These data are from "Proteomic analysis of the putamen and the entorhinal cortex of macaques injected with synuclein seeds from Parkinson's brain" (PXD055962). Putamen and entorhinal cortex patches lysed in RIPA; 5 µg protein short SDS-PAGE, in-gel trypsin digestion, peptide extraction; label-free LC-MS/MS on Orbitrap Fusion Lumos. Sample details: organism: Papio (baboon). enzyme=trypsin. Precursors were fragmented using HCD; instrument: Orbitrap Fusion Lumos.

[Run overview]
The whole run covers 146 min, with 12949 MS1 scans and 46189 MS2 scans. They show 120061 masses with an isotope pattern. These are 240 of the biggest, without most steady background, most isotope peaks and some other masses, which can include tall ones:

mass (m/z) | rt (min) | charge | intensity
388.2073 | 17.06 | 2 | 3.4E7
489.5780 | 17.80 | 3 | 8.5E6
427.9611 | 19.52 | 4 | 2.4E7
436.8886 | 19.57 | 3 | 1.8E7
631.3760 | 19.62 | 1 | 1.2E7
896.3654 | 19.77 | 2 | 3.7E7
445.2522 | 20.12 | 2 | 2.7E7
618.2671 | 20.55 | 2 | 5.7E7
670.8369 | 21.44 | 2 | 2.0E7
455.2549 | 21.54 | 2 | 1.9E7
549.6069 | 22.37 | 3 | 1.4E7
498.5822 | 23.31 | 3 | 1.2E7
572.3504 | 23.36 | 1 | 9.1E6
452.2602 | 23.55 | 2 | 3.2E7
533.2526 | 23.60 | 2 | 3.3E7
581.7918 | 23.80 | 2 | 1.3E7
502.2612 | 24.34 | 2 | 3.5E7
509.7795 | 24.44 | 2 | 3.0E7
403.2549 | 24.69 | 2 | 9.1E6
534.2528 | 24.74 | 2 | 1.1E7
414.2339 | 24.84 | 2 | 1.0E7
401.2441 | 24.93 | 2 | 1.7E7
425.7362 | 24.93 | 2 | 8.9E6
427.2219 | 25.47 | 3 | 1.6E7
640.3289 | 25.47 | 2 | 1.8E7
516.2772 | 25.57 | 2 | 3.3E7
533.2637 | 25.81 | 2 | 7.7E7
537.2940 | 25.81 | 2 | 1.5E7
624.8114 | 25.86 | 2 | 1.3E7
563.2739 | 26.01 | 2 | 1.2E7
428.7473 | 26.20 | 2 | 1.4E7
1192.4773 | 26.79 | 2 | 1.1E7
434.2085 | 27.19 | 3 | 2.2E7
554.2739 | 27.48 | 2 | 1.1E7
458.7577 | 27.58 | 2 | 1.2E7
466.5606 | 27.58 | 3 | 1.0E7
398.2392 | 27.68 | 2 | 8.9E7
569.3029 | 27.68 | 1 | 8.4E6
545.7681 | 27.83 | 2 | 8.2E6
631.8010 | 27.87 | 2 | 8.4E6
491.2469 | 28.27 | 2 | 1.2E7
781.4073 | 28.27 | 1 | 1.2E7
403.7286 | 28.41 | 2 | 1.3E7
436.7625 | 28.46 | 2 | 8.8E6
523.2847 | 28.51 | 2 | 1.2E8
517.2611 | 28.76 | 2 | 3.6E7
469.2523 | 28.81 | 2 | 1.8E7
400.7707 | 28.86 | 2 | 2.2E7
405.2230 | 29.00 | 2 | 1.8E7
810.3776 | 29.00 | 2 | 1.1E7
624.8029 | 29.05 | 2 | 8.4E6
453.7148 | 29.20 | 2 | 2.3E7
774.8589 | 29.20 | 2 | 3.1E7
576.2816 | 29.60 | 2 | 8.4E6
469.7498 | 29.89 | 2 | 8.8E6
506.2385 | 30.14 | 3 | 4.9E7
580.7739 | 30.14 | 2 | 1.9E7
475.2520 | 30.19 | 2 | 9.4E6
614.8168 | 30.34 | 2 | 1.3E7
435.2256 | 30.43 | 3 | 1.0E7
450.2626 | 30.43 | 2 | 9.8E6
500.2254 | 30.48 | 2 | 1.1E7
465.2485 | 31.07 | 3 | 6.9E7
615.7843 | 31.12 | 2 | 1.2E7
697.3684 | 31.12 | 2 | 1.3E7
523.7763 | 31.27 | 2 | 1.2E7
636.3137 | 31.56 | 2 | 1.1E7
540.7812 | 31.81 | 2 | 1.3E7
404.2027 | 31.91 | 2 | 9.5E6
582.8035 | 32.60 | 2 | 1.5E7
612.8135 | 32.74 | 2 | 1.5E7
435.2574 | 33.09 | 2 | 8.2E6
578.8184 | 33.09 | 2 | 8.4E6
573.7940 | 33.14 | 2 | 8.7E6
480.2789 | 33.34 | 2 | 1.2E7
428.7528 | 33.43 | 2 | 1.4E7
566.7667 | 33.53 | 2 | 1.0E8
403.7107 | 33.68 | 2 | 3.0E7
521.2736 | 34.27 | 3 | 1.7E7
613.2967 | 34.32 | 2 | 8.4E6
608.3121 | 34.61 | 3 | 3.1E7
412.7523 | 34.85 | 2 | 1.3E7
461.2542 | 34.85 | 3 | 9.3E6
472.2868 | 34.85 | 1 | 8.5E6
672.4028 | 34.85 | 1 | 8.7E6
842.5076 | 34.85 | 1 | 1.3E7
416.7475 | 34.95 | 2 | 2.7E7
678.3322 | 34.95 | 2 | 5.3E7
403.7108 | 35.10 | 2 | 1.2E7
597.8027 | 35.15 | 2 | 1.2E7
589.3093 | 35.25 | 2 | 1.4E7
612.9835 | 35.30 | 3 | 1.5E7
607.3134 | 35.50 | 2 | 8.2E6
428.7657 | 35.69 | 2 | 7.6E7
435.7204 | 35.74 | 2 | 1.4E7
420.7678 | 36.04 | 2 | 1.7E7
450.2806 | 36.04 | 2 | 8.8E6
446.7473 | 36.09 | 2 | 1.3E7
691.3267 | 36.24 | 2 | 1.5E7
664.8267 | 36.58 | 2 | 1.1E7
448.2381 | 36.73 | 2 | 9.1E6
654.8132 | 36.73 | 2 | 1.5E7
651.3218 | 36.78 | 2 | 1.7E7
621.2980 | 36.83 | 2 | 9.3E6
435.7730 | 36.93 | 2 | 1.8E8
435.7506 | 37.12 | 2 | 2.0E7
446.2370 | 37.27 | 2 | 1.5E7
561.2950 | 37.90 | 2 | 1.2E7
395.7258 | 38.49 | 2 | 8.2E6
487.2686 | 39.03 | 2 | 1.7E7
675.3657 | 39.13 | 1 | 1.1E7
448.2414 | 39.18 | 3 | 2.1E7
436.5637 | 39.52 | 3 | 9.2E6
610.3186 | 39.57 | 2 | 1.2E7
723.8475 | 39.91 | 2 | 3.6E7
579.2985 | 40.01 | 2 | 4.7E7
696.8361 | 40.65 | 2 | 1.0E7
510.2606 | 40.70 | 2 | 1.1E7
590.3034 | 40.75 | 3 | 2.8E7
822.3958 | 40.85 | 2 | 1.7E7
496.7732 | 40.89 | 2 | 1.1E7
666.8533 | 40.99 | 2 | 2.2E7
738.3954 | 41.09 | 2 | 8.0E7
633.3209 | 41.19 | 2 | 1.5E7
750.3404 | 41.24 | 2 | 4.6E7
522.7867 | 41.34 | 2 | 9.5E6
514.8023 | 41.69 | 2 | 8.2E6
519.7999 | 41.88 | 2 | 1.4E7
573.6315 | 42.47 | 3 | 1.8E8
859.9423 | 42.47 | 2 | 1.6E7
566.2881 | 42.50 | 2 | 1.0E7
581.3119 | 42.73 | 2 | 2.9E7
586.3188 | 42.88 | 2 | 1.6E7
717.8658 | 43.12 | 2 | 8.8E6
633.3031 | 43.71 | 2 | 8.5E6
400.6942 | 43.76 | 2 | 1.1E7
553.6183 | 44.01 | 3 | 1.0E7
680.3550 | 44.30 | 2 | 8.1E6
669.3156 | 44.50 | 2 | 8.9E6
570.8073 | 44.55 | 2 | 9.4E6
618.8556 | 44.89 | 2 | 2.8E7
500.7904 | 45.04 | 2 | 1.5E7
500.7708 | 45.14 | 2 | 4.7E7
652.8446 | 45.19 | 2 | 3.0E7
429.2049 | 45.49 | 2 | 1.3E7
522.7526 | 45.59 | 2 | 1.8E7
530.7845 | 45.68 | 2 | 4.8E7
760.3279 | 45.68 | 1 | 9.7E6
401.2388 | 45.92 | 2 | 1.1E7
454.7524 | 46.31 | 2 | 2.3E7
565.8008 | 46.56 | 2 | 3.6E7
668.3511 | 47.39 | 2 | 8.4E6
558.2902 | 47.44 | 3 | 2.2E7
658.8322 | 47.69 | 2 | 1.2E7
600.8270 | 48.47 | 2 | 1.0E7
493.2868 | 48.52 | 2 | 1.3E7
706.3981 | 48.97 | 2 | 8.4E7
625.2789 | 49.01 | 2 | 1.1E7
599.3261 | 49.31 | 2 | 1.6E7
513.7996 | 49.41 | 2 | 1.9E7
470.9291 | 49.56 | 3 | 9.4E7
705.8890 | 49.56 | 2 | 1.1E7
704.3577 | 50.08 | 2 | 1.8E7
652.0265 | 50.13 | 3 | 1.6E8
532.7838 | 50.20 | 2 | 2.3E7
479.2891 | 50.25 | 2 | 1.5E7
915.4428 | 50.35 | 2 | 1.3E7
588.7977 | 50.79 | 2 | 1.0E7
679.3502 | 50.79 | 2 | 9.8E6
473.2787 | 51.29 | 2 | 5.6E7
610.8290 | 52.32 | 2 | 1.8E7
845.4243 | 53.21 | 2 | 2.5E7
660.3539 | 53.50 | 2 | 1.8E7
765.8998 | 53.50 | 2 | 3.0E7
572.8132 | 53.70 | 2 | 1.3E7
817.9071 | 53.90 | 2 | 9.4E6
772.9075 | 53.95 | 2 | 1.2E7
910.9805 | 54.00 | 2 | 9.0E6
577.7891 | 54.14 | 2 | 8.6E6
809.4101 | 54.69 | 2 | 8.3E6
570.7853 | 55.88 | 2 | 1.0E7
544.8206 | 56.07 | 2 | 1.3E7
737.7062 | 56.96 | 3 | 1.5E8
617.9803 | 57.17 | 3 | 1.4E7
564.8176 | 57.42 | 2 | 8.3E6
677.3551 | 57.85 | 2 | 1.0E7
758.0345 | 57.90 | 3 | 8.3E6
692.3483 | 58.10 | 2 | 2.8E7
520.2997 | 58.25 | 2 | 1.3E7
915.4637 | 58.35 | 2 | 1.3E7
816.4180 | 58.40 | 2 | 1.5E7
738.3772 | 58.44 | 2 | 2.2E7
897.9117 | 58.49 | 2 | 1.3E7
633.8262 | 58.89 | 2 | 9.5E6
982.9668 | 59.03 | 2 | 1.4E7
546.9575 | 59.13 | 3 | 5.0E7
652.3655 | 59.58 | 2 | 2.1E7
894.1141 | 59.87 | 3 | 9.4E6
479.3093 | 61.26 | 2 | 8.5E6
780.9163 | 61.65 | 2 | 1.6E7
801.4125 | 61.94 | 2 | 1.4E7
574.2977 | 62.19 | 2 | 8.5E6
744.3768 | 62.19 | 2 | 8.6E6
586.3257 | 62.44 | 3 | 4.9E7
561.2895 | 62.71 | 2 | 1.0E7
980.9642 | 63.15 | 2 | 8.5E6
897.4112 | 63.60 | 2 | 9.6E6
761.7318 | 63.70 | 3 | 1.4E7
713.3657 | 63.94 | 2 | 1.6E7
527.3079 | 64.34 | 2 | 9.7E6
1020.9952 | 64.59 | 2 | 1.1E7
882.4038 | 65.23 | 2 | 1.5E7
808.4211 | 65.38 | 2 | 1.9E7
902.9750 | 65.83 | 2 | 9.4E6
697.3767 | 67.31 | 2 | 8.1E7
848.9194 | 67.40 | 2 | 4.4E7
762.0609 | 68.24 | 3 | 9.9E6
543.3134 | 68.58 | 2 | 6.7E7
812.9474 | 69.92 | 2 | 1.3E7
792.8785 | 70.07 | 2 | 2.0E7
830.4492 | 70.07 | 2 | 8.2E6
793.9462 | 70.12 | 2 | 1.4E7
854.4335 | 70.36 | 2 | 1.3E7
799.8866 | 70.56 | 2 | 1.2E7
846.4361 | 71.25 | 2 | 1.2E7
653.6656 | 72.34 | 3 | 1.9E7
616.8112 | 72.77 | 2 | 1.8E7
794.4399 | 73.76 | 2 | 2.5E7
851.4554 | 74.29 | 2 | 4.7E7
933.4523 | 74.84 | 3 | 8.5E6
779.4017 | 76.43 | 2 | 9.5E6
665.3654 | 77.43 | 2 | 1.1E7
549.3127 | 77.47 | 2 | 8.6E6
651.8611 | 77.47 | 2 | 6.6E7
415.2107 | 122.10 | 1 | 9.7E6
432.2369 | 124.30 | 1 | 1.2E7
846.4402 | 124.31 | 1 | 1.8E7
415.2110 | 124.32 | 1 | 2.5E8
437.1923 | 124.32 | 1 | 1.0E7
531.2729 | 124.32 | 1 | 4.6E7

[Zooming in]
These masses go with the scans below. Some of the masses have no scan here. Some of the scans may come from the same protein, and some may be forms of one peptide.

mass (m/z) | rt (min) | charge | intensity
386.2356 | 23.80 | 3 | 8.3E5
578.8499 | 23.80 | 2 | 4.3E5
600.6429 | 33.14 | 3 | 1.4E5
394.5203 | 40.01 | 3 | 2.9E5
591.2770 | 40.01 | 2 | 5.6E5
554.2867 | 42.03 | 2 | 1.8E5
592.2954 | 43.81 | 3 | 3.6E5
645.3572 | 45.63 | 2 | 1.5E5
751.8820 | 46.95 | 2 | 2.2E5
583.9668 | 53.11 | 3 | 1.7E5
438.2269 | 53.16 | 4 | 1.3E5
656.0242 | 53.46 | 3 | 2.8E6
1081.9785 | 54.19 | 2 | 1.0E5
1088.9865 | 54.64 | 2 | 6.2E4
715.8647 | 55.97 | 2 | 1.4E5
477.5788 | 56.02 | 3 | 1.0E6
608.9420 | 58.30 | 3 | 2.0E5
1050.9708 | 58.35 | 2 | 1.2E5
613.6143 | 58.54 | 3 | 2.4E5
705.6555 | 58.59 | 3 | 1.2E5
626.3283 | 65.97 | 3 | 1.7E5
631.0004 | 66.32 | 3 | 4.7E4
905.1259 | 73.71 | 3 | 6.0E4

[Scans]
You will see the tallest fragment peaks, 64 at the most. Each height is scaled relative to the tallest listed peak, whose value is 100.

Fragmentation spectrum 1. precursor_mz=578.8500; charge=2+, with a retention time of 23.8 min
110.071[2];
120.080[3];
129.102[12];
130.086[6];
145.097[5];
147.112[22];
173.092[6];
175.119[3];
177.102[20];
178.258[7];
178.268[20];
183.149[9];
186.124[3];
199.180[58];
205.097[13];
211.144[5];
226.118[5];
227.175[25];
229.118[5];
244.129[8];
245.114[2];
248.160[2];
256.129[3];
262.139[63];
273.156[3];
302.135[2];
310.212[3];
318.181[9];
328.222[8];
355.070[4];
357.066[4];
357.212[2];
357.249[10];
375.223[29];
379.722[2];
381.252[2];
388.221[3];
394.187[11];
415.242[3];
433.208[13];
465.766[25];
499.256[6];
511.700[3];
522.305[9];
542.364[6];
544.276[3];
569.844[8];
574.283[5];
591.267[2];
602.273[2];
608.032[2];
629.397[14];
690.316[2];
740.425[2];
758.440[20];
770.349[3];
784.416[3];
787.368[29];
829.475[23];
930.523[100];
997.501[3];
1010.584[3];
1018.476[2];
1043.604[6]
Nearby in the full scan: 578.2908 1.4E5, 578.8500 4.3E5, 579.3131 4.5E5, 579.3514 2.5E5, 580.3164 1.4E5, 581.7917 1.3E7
Annotation:
ion	m/z
y1	147.112
y3	357.249
y5	542.364
y6	629.397
y7	758.440
y7^2+	379.722
y8	829.475
y8^2+	415.242
y9	930.523
y9^2+	465.766
y10	1043.604
y10^2+	522.305
b2	227.175
b3	328.222
b10	1010.584
y1-H2O	129.102
y1-NH3	130.086
y7-H2O	740.425
b3-H2O	310.212
b4-H2O	381.252
a2	199.180
precursor-H2O^2+	569.844
internal TA-CO	145.097
internal TA	173.092
internal PL-CO	183.149
internal GK	186.124
internal PL	211.144
internal SGK	273.156
internal TAE	302.135
Peptide call: IITAESGKPLK
Assignment confidence: 0.99

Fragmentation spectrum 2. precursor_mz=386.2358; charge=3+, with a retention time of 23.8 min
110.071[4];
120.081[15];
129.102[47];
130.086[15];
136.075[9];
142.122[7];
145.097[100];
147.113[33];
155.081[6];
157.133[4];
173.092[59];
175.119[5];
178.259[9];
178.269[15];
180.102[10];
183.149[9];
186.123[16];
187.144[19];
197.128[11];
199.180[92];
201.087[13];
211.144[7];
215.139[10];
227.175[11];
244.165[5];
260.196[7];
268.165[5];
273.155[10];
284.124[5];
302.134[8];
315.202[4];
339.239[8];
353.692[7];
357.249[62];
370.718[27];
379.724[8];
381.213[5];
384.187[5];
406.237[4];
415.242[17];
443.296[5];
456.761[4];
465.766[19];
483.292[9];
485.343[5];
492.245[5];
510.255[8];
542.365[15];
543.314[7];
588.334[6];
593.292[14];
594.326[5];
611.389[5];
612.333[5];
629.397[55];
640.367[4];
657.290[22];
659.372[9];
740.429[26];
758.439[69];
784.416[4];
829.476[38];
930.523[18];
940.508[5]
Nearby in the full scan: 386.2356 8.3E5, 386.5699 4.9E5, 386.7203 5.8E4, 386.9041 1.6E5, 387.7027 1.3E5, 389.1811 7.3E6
Same neutral mass as scan 1, at another charge and at about the same time. Shared peaks include scan 1's y5, y6, y7, y7^2+, y8, y8^2+, y9 and y9^2+.
Annotation:
ion	m/z
y1	147.113
y2	260.196
y3	357.249
y4	485.343
y5	542.365
y6	629.397
y6^2+	315.202
y7	758.439
y7^2+	379.724
y8	829.476
y8^2+	415.242
y9	930.523
y9^2+	465.766
b2	227.175
y1-H2O	129.102
y1-NH3	130.086
y3-H2O	339.239
y6-H2O	611.389
y7-H2O	740.429
y7-H2O^2+	370.718
y8-H2O^2+	406.237
y9-H2O^2+	456.761
a2	199.180
internal TA-CO	145.097
internal TA-H2O	155.081
internal TA	173.092
internal PL-CO	183.149
internal GK	186.123
internal IT-CO	187.144
internal IT-H2O	197.128
internal AE	201.087
internal PL	211.144
internal IT	215.139
internal SGK	273.155
internal TAE-H2O	284.124
internal TAE	302.134
Peptide call: IITAESGKPLK
Assignment confidence: 0.99

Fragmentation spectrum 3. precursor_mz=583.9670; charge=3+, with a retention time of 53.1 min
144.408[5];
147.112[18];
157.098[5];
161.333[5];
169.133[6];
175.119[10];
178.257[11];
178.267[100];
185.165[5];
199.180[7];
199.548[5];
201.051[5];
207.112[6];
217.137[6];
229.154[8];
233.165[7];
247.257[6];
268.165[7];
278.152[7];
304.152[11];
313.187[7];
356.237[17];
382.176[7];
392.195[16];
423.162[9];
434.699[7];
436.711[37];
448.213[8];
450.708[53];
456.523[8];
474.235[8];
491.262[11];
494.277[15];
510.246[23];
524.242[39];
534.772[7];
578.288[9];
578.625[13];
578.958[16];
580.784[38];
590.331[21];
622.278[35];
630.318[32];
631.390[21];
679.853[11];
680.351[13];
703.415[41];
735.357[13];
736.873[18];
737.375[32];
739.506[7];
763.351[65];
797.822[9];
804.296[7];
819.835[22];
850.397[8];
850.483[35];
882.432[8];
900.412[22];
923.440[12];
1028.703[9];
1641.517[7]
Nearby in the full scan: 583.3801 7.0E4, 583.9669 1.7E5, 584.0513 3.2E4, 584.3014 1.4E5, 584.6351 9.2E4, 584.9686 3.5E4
Annotation:
ion	m/z
y1	147.112
y2	278.152
y3	392.195
y4	491.262
y5	590.331
y6	703.415
y7	850.483
y8^2+	494.277
b5	763.351
b5^2+	382.176
b6	900.412
b6^2+	450.708
b7^2+	524.242
b8^2+	580.784
b9^2+	630.318
b10^2+	679.853
b11^2+	736.873
y4-NH3	474.235
a5	735.357
precursor-NH3^3+	578.288
internal VVN	313.187
precursor-NH3^3+ M+1	578.625
precursor-NH3^3+ M+2	578.958
b10^2+ M+1	680.351
b11^2+ M+1	737.375
Peptide call: YREWQHFLVVNMK
Assignment confidence: 0.99

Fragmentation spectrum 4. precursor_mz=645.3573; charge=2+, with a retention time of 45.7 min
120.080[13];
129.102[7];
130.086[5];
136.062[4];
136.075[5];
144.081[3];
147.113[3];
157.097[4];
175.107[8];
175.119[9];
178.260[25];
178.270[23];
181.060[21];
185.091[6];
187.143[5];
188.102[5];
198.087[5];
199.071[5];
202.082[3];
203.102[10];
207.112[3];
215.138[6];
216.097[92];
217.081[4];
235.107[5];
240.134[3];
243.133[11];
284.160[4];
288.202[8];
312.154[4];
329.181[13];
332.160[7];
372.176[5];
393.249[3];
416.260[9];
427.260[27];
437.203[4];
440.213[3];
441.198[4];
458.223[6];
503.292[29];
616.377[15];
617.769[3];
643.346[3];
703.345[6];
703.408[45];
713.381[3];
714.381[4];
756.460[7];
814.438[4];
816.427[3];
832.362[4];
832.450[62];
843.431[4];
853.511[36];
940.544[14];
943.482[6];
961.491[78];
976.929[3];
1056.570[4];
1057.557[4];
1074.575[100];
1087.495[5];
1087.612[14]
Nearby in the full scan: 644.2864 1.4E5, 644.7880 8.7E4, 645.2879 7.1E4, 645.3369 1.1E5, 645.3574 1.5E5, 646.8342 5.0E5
Annotation:
ion	m/z
y1	147.113
y8	756.460
y9	853.511
y9^2+	427.260
y10	940.544
y11	1087.612
b2	203.102
b4	437.203
y1-H2O	129.102
y1-NH3	130.086
b2-H2O	185.091
b3-H2O	332.160
a2	175.107
imm. F	120.080
Peptide call: TTFSPPVVAATAK
Assignment confidence: 0.90

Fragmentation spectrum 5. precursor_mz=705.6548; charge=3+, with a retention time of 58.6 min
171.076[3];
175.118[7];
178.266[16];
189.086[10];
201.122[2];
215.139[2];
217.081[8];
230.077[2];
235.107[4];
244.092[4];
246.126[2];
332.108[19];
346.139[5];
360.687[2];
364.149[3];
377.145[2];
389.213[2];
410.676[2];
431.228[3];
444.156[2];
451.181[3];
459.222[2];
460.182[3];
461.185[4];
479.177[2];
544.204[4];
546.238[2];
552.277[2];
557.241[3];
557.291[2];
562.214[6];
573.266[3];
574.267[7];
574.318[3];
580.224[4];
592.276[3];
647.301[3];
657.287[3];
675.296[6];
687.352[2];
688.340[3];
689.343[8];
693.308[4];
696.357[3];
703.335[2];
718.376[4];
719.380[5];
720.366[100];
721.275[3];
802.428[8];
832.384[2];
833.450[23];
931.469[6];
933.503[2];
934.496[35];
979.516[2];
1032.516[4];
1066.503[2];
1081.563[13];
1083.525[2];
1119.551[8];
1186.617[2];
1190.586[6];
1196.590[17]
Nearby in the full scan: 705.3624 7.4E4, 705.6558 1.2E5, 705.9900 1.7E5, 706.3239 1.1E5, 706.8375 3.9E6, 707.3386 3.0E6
Annotation:
ion	m/z
y5	574.318
y6	689.343
y7	802.428
y8	931.469
y9	1032.516
y10	1119.551
y11	1190.586
b2	244.092
y2-NH3	201.122
y5-NH3	557.291
Peptide call: DQGSYTC[Propionamide]VASTELDQDLAK
Assignment confidence: 0.35
Next best: something unlisted 0.65

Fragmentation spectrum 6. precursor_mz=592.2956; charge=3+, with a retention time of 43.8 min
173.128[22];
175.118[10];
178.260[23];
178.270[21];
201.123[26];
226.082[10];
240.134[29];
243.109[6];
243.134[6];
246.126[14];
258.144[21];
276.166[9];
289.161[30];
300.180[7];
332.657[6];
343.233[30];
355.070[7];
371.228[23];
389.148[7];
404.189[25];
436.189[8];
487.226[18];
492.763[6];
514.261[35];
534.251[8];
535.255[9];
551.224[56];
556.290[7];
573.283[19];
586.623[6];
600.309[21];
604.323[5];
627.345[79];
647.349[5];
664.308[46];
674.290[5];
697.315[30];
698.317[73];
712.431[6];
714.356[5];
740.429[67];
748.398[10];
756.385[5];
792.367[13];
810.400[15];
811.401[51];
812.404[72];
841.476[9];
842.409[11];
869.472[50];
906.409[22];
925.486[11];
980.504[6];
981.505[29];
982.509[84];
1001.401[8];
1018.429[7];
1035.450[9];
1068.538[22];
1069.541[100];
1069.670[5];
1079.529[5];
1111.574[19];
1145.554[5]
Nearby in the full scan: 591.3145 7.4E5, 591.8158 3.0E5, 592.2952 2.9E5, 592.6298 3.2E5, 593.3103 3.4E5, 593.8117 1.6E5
Annotation:
ion	m/z
y1	175.118
y2	289.161
y3	404.189
y4	551.224
y5	664.308
y5^2+	332.657
y6	792.367
y7	906.409
y8	1035.450
b4	514.261
b5	627.345
b6	740.429
b7	869.472
b9	1111.574
b9^2+	556.290
y4-CH4SO	487.226
y5-CH4SO	600.309
y7-CH4SO	842.409
y8-NH3	1018.429
b10-NH3^2+	604.323
a6	712.431
a7	841.476
precursor-NH3^3+	586.623
Peptide call: IREDILENQLM[Oxidation]DNR
Assignment confidence: 0.99
Probable co-eluting peptide: ISGLIYEETR (2+, m/z 590.81): b2 201.123, b3 258.144, y2 276.166, b4 371.228, y4 534.251, y5 697.315, y6 810.400, y8 980.504

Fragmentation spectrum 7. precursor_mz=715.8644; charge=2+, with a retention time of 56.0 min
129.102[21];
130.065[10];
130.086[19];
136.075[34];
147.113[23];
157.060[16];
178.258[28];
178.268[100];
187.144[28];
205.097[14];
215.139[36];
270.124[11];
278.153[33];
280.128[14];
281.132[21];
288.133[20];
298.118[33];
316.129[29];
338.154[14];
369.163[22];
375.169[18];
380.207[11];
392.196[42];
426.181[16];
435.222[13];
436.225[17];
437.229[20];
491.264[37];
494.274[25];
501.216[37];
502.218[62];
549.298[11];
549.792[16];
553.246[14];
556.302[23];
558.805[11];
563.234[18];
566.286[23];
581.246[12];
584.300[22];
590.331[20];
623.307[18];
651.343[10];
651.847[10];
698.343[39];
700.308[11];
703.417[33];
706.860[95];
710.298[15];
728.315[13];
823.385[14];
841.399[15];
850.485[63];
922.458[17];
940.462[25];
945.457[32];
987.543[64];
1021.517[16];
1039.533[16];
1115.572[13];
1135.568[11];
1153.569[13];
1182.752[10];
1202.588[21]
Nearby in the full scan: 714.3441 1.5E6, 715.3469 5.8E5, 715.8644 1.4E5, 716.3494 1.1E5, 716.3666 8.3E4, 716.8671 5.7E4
Compared with scan 3, the neutral mass is about 319.16 Da lighter. The peaks in common include that scan's y1, y2, y3, y4, y5, y6, y7 and y8^2+. Moved by the same mass: scan 3's b6 to 581.246 (b4 here).
Annotation:
ion	m/z
y1	147.113
y2	278.153
y3	392.196
y4	491.264
y5	590.331
y6	703.417
y7	850.485
y8	987.543
y8^2+	494.274
y10^2+	651.343
b2	316.129
b4	581.246
b5	728.315
b6	841.399
b7	940.462
b8	1039.533
b9	1153.569
y1-H2O	129.102
y1-NH3	130.086
y3-NH3	375.169
y9-NH3^2+	549.792
b2-H2O	298.118
b3-H2O	426.181
b4-H2O	563.234
b5-H2O	710.298
b6-H2O	823.385
b7-H2O	922.458
b8-H2O	1021.517
b9-H2O	1135.568
a2	288.133
precursor-H2O^2+	706.860
y10^2+ M+1	651.847
Peptide call: EWQHFLVVNMK
Assignment confidence: 0.99

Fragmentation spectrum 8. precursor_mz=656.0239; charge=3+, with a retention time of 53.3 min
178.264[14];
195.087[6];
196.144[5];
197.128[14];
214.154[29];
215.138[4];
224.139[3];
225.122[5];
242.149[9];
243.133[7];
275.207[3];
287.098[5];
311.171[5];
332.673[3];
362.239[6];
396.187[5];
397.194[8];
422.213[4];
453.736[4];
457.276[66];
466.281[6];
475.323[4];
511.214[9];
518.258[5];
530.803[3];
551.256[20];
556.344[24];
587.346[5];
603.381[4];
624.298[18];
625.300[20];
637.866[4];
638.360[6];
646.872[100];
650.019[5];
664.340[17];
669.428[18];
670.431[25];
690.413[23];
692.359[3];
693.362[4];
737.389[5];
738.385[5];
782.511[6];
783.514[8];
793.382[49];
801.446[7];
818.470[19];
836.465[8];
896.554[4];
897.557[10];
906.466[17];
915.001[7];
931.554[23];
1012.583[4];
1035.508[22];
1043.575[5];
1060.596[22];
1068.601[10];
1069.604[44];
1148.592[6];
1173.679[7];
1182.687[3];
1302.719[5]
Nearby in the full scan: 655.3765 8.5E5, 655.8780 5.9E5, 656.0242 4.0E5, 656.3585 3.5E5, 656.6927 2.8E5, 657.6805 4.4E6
Annotation:
ion	m/z
y2	275.207
y3	362.239
y4	475.323
y5	603.381
y6	690.413
y7	818.470
y8	931.554
y8^2+	466.281
y9	1060.596
y9^2+	530.803
y10	1173.679
y10^2+	587.346
y11	1302.719
y16^2+	915.001
b2	195.087
b4	422.213
b5	551.256
b6	664.340
b6^2+	332.673
b7	793.382
b7^2+	397.194
b8	906.466
b8^2+	453.736
b9	1035.508
b9^2+	518.258
b10	1148.592
y7-NH3	801.446
y8-H2O^2+	457.276
y9-NH3	1043.575
precursor-H2O^3+	650.019
internal EL-CO	215.138
internal EL-H2O	225.122
internal EL	243.133
Peptide call: HGVQELEIELQSQLSKK
Assignment confidence: 0.99
Probable co-eluting peptide: QIGDNLIVPGGVK (2+, m/z 655.38): b2 242.149, y6 556.344, y7 669.428, y8 782.511, y9 896.554, y11 1068.601

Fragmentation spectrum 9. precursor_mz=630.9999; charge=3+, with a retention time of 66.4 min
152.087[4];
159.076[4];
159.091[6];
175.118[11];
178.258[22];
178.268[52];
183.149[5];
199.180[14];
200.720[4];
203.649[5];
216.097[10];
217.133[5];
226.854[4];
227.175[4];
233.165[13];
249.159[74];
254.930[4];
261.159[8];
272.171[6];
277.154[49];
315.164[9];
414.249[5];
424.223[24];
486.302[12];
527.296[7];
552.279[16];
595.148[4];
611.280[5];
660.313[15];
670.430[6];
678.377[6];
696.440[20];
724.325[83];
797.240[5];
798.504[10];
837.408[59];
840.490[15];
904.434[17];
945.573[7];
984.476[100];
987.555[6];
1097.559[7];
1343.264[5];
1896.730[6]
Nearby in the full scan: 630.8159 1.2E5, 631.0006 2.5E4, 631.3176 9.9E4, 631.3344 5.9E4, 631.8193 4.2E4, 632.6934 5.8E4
Annotation:
ion	m/z
y1	175.118
y4	486.302
y6	696.440
y8	840.490
y9	987.555
b2	272.171
b5	660.313
b7	904.434
Peptide call: TR[Methyl]LDC[Carbamidomethyl]PFFGSPIPTLR
Assignment confidence: 0.35
Next best: something unlisted 0.65

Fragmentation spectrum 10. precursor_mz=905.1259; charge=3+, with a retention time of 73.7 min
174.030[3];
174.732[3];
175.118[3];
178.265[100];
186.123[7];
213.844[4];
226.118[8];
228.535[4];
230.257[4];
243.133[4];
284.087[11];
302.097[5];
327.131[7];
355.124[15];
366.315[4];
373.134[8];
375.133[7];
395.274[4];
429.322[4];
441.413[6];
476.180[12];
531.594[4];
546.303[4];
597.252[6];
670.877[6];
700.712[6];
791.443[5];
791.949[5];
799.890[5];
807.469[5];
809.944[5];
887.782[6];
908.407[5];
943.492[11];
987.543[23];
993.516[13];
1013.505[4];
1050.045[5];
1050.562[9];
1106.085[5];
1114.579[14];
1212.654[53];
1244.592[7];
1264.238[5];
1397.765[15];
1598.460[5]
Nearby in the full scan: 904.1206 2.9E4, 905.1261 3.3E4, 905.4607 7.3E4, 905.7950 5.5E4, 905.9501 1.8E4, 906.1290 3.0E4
Annotation:
ion	m/z
y1	175.118
y8	987.543
y10	1212.654
y11^2+	670.877
y12	1397.765
y14^2+	791.443
y17^2+	993.516
y19^2+	1114.579
b3	302.097
b4	373.134
b15^2+	799.890
b3-H2O	284.087
b4-H2O	355.124
b6-H2O	597.252
internal GK	186.123
internal PQ	226.118
internal LE	243.133
internal C[Carbamidomethyl]E[Methyl]A	375.133
internal TC[Carbamidomethyl]E[Methyl]A	476.180
y14^2+ M+1	791.949
Peptide call: EGDALELTC[Carbamidomethyl]E[Methyl]AIGKPQPVMVTWVR
Assignment confidence: 0.85
Next best: something unlisted 0.15

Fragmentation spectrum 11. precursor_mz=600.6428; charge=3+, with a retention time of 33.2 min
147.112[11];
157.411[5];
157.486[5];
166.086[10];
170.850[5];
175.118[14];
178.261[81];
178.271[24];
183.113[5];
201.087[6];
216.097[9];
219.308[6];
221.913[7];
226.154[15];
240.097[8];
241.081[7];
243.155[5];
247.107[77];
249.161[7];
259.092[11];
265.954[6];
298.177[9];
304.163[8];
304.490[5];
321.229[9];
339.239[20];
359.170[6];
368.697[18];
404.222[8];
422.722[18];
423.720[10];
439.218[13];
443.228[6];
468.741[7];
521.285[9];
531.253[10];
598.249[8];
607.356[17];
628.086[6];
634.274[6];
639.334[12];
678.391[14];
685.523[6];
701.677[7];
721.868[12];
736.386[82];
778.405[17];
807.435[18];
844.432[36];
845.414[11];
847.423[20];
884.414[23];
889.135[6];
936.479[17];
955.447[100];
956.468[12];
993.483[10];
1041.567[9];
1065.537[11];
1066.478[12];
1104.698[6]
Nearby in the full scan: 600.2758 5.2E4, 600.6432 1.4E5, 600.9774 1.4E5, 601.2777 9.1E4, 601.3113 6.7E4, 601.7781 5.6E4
Annotation:
ion	m/z
y1	147.112
y3	439.218
y5	639.334
y6	736.386
y6^2+	368.697
y8	993.483
b2	226.154
b3	339.239
b6	607.356
b7	678.391
b8	807.435
b8^2+	404.222
b9	936.479
b9^2+	468.741
y7-NH3	847.423
y7-H2O^2+	423.720
b3-H2O	321.229
internal PSL	298.177
internal PGNAEE	598.249
Peptide call: KPLPGNAEEQPSLYEK
Assignment confidence: 0.99

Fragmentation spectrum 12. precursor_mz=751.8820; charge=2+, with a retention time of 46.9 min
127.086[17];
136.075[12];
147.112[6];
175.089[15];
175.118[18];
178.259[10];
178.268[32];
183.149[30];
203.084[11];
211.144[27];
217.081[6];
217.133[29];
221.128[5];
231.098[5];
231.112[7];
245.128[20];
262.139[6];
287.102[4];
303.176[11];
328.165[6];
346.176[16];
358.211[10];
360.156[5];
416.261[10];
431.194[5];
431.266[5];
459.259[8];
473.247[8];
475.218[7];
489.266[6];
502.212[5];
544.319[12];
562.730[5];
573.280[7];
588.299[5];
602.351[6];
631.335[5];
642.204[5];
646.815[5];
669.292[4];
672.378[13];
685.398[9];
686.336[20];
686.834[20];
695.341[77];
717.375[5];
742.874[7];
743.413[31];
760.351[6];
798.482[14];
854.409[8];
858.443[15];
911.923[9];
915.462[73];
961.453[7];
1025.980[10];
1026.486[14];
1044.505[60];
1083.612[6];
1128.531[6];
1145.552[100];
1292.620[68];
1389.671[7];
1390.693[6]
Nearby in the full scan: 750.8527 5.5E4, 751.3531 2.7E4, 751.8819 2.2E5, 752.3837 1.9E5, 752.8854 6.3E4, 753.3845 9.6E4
Annotation:
ion	m/z
y1	175.118
y2	303.176
y3	416.261
y4	544.319
y5	672.378
y6	743.413
y7	858.443
y8	915.462
y9	1044.505
y10	1145.552
y10^2+	573.280
y11	1292.620
y11^2+	646.815
y12	1389.671
y12^2+	695.341
b2	211.144
b3	358.211
b4	459.259
b5	588.299
b7	760.351
y9-H2O	1026.486
y10-NH3	1128.531
y12-H2O^2+	686.336
a2	183.149
a4	431.266
precursor-H2O^2+	742.874
internal PF-CO	217.133
internal TE	231.098
internal PF	245.128
internal PFT-H2O	328.165
internal PFT	346.176
internal PFTE	475.218
y12-H2O^2+ M+1	686.834
Peptide call: LPFTEGDAQQLQR
Assignment confidence: 0.99
Probable co-eluting peptide: AMEVDERPTEQYSDIGGLDK (3+, m/z 751.68): y1 147.112, b2 203.084, y2 262.139, b4 431.194, y5 489.266, y6 602.351, y7 717.375

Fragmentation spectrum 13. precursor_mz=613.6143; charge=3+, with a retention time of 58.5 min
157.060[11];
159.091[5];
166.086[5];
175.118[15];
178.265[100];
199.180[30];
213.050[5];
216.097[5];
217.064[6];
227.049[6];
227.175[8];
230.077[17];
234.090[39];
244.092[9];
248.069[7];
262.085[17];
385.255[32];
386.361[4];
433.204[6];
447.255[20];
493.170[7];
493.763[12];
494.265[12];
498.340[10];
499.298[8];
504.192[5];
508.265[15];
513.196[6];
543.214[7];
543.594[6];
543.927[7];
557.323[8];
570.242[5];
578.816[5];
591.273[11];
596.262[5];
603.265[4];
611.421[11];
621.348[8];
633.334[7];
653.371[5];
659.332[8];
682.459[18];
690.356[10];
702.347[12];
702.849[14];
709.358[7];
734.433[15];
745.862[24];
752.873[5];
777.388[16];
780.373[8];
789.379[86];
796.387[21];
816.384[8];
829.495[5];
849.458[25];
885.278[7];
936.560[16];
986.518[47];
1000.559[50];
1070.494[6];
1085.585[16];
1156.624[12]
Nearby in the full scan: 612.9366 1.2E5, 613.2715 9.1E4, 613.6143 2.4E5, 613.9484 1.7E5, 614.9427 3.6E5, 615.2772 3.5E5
Annotation: nothing assigned
Peptide call: not identified

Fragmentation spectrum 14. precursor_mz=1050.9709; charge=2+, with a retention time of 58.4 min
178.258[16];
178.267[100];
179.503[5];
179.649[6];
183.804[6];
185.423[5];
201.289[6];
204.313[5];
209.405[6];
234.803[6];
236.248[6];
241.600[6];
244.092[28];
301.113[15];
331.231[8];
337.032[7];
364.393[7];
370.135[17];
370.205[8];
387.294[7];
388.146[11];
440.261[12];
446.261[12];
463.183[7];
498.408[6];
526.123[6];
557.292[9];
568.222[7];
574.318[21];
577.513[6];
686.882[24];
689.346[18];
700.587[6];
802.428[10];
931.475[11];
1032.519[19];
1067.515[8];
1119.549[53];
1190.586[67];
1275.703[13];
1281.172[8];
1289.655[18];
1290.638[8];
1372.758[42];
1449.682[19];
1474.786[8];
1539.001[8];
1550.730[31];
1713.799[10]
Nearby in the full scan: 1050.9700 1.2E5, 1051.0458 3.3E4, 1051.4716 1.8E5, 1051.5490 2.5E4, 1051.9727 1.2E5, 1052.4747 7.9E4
Annotation:
ion	m/z
y3	331.231
y4	446.261
y5	574.318
y6	689.346
y7	802.428
y8	931.475
y9	1032.519
y10	1119.549
y11	1190.586
y12	1289.655
y13	1449.682
y14	1550.730
y15	1713.799
b2	244.092
b3	301.113
b4	388.146
y5-NH3	557.292
b4-H2O	370.135
Peptide call: DQGSYTC[Carbamidomethyl]VASTELDQDLAK
Assignment confidence: 0.99
Probable co-eluting peptide: QLQEETPPGGPLTEALPPAR (2+, m/z 1051.05): b3 370.205, y4 440.261, y13 1275.703, y14 1372.758

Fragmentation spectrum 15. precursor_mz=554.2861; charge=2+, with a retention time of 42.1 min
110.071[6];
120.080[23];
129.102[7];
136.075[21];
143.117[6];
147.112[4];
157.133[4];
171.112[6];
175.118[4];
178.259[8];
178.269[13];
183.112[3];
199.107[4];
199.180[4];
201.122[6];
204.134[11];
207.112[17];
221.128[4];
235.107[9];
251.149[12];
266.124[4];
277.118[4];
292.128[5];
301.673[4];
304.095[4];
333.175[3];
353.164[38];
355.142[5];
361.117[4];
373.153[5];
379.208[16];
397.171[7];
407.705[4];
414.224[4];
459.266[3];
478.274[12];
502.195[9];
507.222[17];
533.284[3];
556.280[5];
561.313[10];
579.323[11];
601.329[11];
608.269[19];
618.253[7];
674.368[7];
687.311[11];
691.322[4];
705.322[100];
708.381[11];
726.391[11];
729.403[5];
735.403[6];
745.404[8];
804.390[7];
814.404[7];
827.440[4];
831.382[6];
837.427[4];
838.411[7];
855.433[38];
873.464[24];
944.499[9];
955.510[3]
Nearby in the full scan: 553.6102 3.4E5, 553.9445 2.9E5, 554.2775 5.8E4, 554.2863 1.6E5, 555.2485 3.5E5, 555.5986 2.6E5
Annotation:
ion	m/z
y1	147.112
y2	204.134
y6	674.368
y7	745.404
y9	873.464
y10	944.499
b2	235.107
b3	292.128
y1-H2O	129.102
a2	207.112
imm. Y	136.075
Peptide call: YAGAALDELGK
Assignment confidence: 0.90

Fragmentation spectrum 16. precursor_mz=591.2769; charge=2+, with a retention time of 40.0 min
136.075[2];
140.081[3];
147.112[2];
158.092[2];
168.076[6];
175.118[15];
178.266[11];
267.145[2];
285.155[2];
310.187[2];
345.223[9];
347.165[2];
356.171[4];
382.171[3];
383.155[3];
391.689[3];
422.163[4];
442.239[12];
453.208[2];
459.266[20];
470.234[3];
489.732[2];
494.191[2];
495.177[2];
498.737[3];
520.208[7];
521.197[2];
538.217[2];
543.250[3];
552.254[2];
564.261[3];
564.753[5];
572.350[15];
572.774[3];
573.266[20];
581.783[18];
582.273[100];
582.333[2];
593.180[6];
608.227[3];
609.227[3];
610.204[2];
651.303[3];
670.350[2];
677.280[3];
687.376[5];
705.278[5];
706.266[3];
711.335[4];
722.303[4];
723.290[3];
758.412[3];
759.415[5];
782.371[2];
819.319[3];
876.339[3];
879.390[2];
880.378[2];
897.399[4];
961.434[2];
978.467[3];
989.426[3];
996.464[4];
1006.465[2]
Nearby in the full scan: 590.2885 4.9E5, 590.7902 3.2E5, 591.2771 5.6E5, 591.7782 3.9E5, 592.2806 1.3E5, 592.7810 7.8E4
Annotation:
ion	m/z
y1	175.118
y3	345.223
y4	459.266
y5	572.350
y6	687.376
y7	758.412
y8	897.399
y9	996.464
y9^2+	498.737
b3	285.155
b5	495.177
b6	610.204
b7	723.290
y4-NH3	442.239
y6-NH3	670.350
y8-H2O	879.390
y8-NH3	880.378
y9-H2O^2+	489.732
b2-H2O	168.076
b3-H2O	267.145
b6-NH3	593.180
b7-H2O	705.278
b7-NH3	706.266
b8-H2O	819.319
b9-H2O	876.339
b10-H2O	989.426
a2	158.092
precursor-H2O^2+	582.273
Peptide call: QGVDADINGLR and an aluminium ion in place of three protons (+23.958 Da), position not fixed by the fragments
Assignment confidence: 0.90

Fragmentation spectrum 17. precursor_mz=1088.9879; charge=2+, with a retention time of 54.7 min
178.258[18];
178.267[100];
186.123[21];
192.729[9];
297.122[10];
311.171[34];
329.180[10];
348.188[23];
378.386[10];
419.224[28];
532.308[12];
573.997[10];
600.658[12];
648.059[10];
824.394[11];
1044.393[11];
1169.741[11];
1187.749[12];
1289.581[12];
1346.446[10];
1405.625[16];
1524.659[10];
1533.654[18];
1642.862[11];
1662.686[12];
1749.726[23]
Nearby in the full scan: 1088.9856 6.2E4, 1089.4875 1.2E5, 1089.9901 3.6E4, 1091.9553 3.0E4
Annotation:
ion	m/z
y3	348.188
y4	419.224
y5	532.308
y11	1289.581
y13	1533.654
y14	1662.686
y15	1749.726
b3	329.180
b3-H2O	311.171
Peptide call: ITNVSEEDSGE[Methyl]YFC[Carbamidomethyl]LASNK
Assignment confidence: 0.35
Next best: something unlisted 0.65

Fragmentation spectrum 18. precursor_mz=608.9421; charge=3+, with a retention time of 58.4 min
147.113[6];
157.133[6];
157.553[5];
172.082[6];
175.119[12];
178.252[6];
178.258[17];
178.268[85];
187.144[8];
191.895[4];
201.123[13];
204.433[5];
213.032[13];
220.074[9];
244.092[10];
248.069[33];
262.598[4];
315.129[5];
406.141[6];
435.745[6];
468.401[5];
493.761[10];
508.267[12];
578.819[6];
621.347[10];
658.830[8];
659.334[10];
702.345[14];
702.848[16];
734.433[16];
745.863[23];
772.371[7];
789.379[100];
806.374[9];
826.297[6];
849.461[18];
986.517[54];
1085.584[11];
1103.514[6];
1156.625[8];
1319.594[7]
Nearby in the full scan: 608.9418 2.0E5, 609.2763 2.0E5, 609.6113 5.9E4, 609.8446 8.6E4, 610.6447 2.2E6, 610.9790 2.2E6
Annotation:
ion	m/z
y1	175.119
y3	508.267
y4	621.347
y5	734.433
y6	849.461
y7	986.517
y7^2+	493.761
y8	1085.584
y9	1156.625
y9^2+	578.819
y10^2+	658.830
y11^2+	702.345
y12^2+	745.863
y13^2+	789.379
b2	248.069
a2	220.074
internal SSC[Carbamidomethyl]A	406.141
y10^2+ M+1	659.334
y11^2+ M+1	702.848
Peptide call: SC[Carbamidomethyl]SSSC[Carbamidomethyl]AVHDLIFWR
Assignment confidence: 0.99

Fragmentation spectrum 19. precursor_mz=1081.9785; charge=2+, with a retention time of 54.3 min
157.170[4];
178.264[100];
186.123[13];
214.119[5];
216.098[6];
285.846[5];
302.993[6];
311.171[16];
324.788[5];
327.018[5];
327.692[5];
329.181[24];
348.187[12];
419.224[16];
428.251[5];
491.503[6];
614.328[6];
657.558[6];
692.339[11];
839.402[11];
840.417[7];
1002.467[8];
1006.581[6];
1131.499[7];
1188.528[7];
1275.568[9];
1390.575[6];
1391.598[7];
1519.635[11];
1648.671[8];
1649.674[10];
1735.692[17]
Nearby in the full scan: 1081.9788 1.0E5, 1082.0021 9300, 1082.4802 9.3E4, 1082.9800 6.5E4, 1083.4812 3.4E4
Annotation:
ion	m/z
y3	348.187
y4	419.224
y6	692.339
y7	839.402
y8	1002.467
y9	1131.499
y10	1188.528
y11	1275.568
y12	1390.575
y13	1519.635
y14	1648.671
y15	1735.692
b3	329.181
b4	428.251
b3-H2O	311.171
internal NV-CO	186.123
internal NV	214.119
internal TN	216.098
y14 M+1	1649.674
Peptide call: ITNVSEEDSGEYFC[Carbamidomethyl]LASNK
Assignment confidence: 0.99

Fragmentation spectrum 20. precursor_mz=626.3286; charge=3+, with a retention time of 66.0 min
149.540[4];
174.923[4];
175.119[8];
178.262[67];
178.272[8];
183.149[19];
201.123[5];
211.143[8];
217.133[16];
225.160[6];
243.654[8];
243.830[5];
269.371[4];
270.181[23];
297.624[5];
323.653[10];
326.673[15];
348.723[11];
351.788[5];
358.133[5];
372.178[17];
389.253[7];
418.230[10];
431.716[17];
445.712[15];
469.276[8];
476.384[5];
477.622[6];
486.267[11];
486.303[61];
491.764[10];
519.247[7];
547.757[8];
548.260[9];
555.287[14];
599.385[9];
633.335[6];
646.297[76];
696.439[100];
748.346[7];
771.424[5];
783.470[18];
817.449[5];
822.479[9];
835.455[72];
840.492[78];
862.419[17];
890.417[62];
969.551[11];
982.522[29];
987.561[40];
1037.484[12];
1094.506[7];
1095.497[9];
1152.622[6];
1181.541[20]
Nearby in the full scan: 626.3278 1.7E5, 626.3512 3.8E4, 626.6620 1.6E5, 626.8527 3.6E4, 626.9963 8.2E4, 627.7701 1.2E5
Annotation:
ion	m/z
y1	175.119
y3	389.253
y4	486.303
y4^2+	243.654
y5	599.385
y6	696.439
y6^2+	348.723
y7	783.470
y8	840.492
y9	987.561
b4	486.267
b5	646.297
b5^2+	323.653
b6^2+	372.178
b7	890.417
b7^2+	445.712
b8	1037.484
b8^2+	519.247
b9	1094.506
b9^2+	547.757
b10	1181.541
y4-NH3	469.276
y8-H2O	822.479
y9-H2O	969.551
a7	862.419
internal PI-CO	183.149
internal PI	211.143
b9^2+ M+1	548.260
Peptide call: TRLDC[Carbamidomethyl]PFFGSPIPTLR
Assignment confidence: 0.99

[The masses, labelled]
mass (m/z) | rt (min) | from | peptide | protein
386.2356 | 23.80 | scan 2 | IITAESGKPLK | ALDH5A1
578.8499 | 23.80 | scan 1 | IITAESGKPLK | ALDH5A1
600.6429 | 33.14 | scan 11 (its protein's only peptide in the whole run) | KPLPGNAEEQPSLYEK | TMEM35A (rests on one peptide)
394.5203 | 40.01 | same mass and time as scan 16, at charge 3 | QGVDADINGLR, carrying an aluminium ion in place of three protons (+23.958 Da) at an undetermined site | KRT9 of Homo sapiens (or a close relative), a contaminant
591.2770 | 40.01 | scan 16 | QGVDADINGLR with an aluminium ion in place of three protons (+23.958 Da); the site is not settled | KRT9 of Homo sapiens (or a close relative), a contaminant
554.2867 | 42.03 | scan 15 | YAGAALDELGK | PEBP1
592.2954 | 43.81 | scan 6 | IREDILENQLM[Oxidation]DNR | a variant or close relative of GSTM2
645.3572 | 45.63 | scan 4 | TTFSPPVVAATAK | RAP1GAP2
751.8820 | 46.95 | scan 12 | LPFTEGDAQQLQR | RAP1GAP2
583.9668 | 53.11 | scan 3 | YREWQHFLVVNMK | PEBP1
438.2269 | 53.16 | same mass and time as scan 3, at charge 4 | YREWQHFLVVNMK | PEBP1
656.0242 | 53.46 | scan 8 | HGVQELEIELQSQLSKK | KRT9 of Homo sapiens (or a close relative), a contaminant
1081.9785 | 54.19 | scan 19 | ITNVSEEDSGEYFC[Carbamidomethyl]LASNK | NFASC
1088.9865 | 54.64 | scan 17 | ITNVSEEDSGE[Methyl]YFC[Carbamidomethyl]LASNK (only a guess) | NFASC, if the peptide is right
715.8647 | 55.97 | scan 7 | EWQHFLVVNMK | PEBP1
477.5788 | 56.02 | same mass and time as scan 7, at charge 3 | EWQHFLVVNMK | PEBP1
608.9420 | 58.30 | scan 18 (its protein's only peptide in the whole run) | SC[Carbamidomethyl]SSSC[Carbamidomethyl]AVHDLIFWR | RTN3 (rests on one peptide)
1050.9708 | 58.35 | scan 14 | DQGSYTC[Carbamidomethyl]VASTELDQDLAK | NFASC
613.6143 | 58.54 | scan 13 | unlabelled | -
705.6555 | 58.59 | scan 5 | DQGSYTC[Propionamide]VASTELDQDLAK (only a guess) | NFASC, if the peptide is right
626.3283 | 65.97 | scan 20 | TRLDC[Carbamidomethyl]PFFGSPIPTLR | NFASC
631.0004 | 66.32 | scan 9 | TR[Methyl]LDC[Carbamidomethyl]PFFGSPIPTLR (only a guess) | NFASC, if the peptide is right
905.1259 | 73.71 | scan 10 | EGDALELTC[Carbamidomethyl]E[Methyl]AIGKPQPVMVTWVR | CADM1

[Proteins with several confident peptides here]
- Scans 3, 7 and 15: 3 peptides of Phosphatidylethanolamine-binding protein 1 (PEBP1, A0A2I3LVY0, Papio anubis). These scans cover residues 29-39 and 81-93 of its 187 residues.
- Scans 4 and 12: 2 peptides of RAP1 GTPase activating protein 2 (RAP1GAP2, A0A2I3M1N8, Papio anubis). These scans cover residues 380-392 and 582-594 of its 771 residues.
- Scans 8 and 16: 2 peptides of Keratin, type I cytoskeletal 9 (KRT9, P35527, Homo sapiens), a common contaminant. These scans cover residues 251-261 and 375-391 of its 623 residues.
- Scans 14, 19 and 20: 3 peptides of Neurofascin (NFASC, A0A096N2T9, Papio anubis). These scans cover residues 422-440, 567-582 and 705-723 of its 1357 residues. Scans 5, 9 and 17 may belong here too.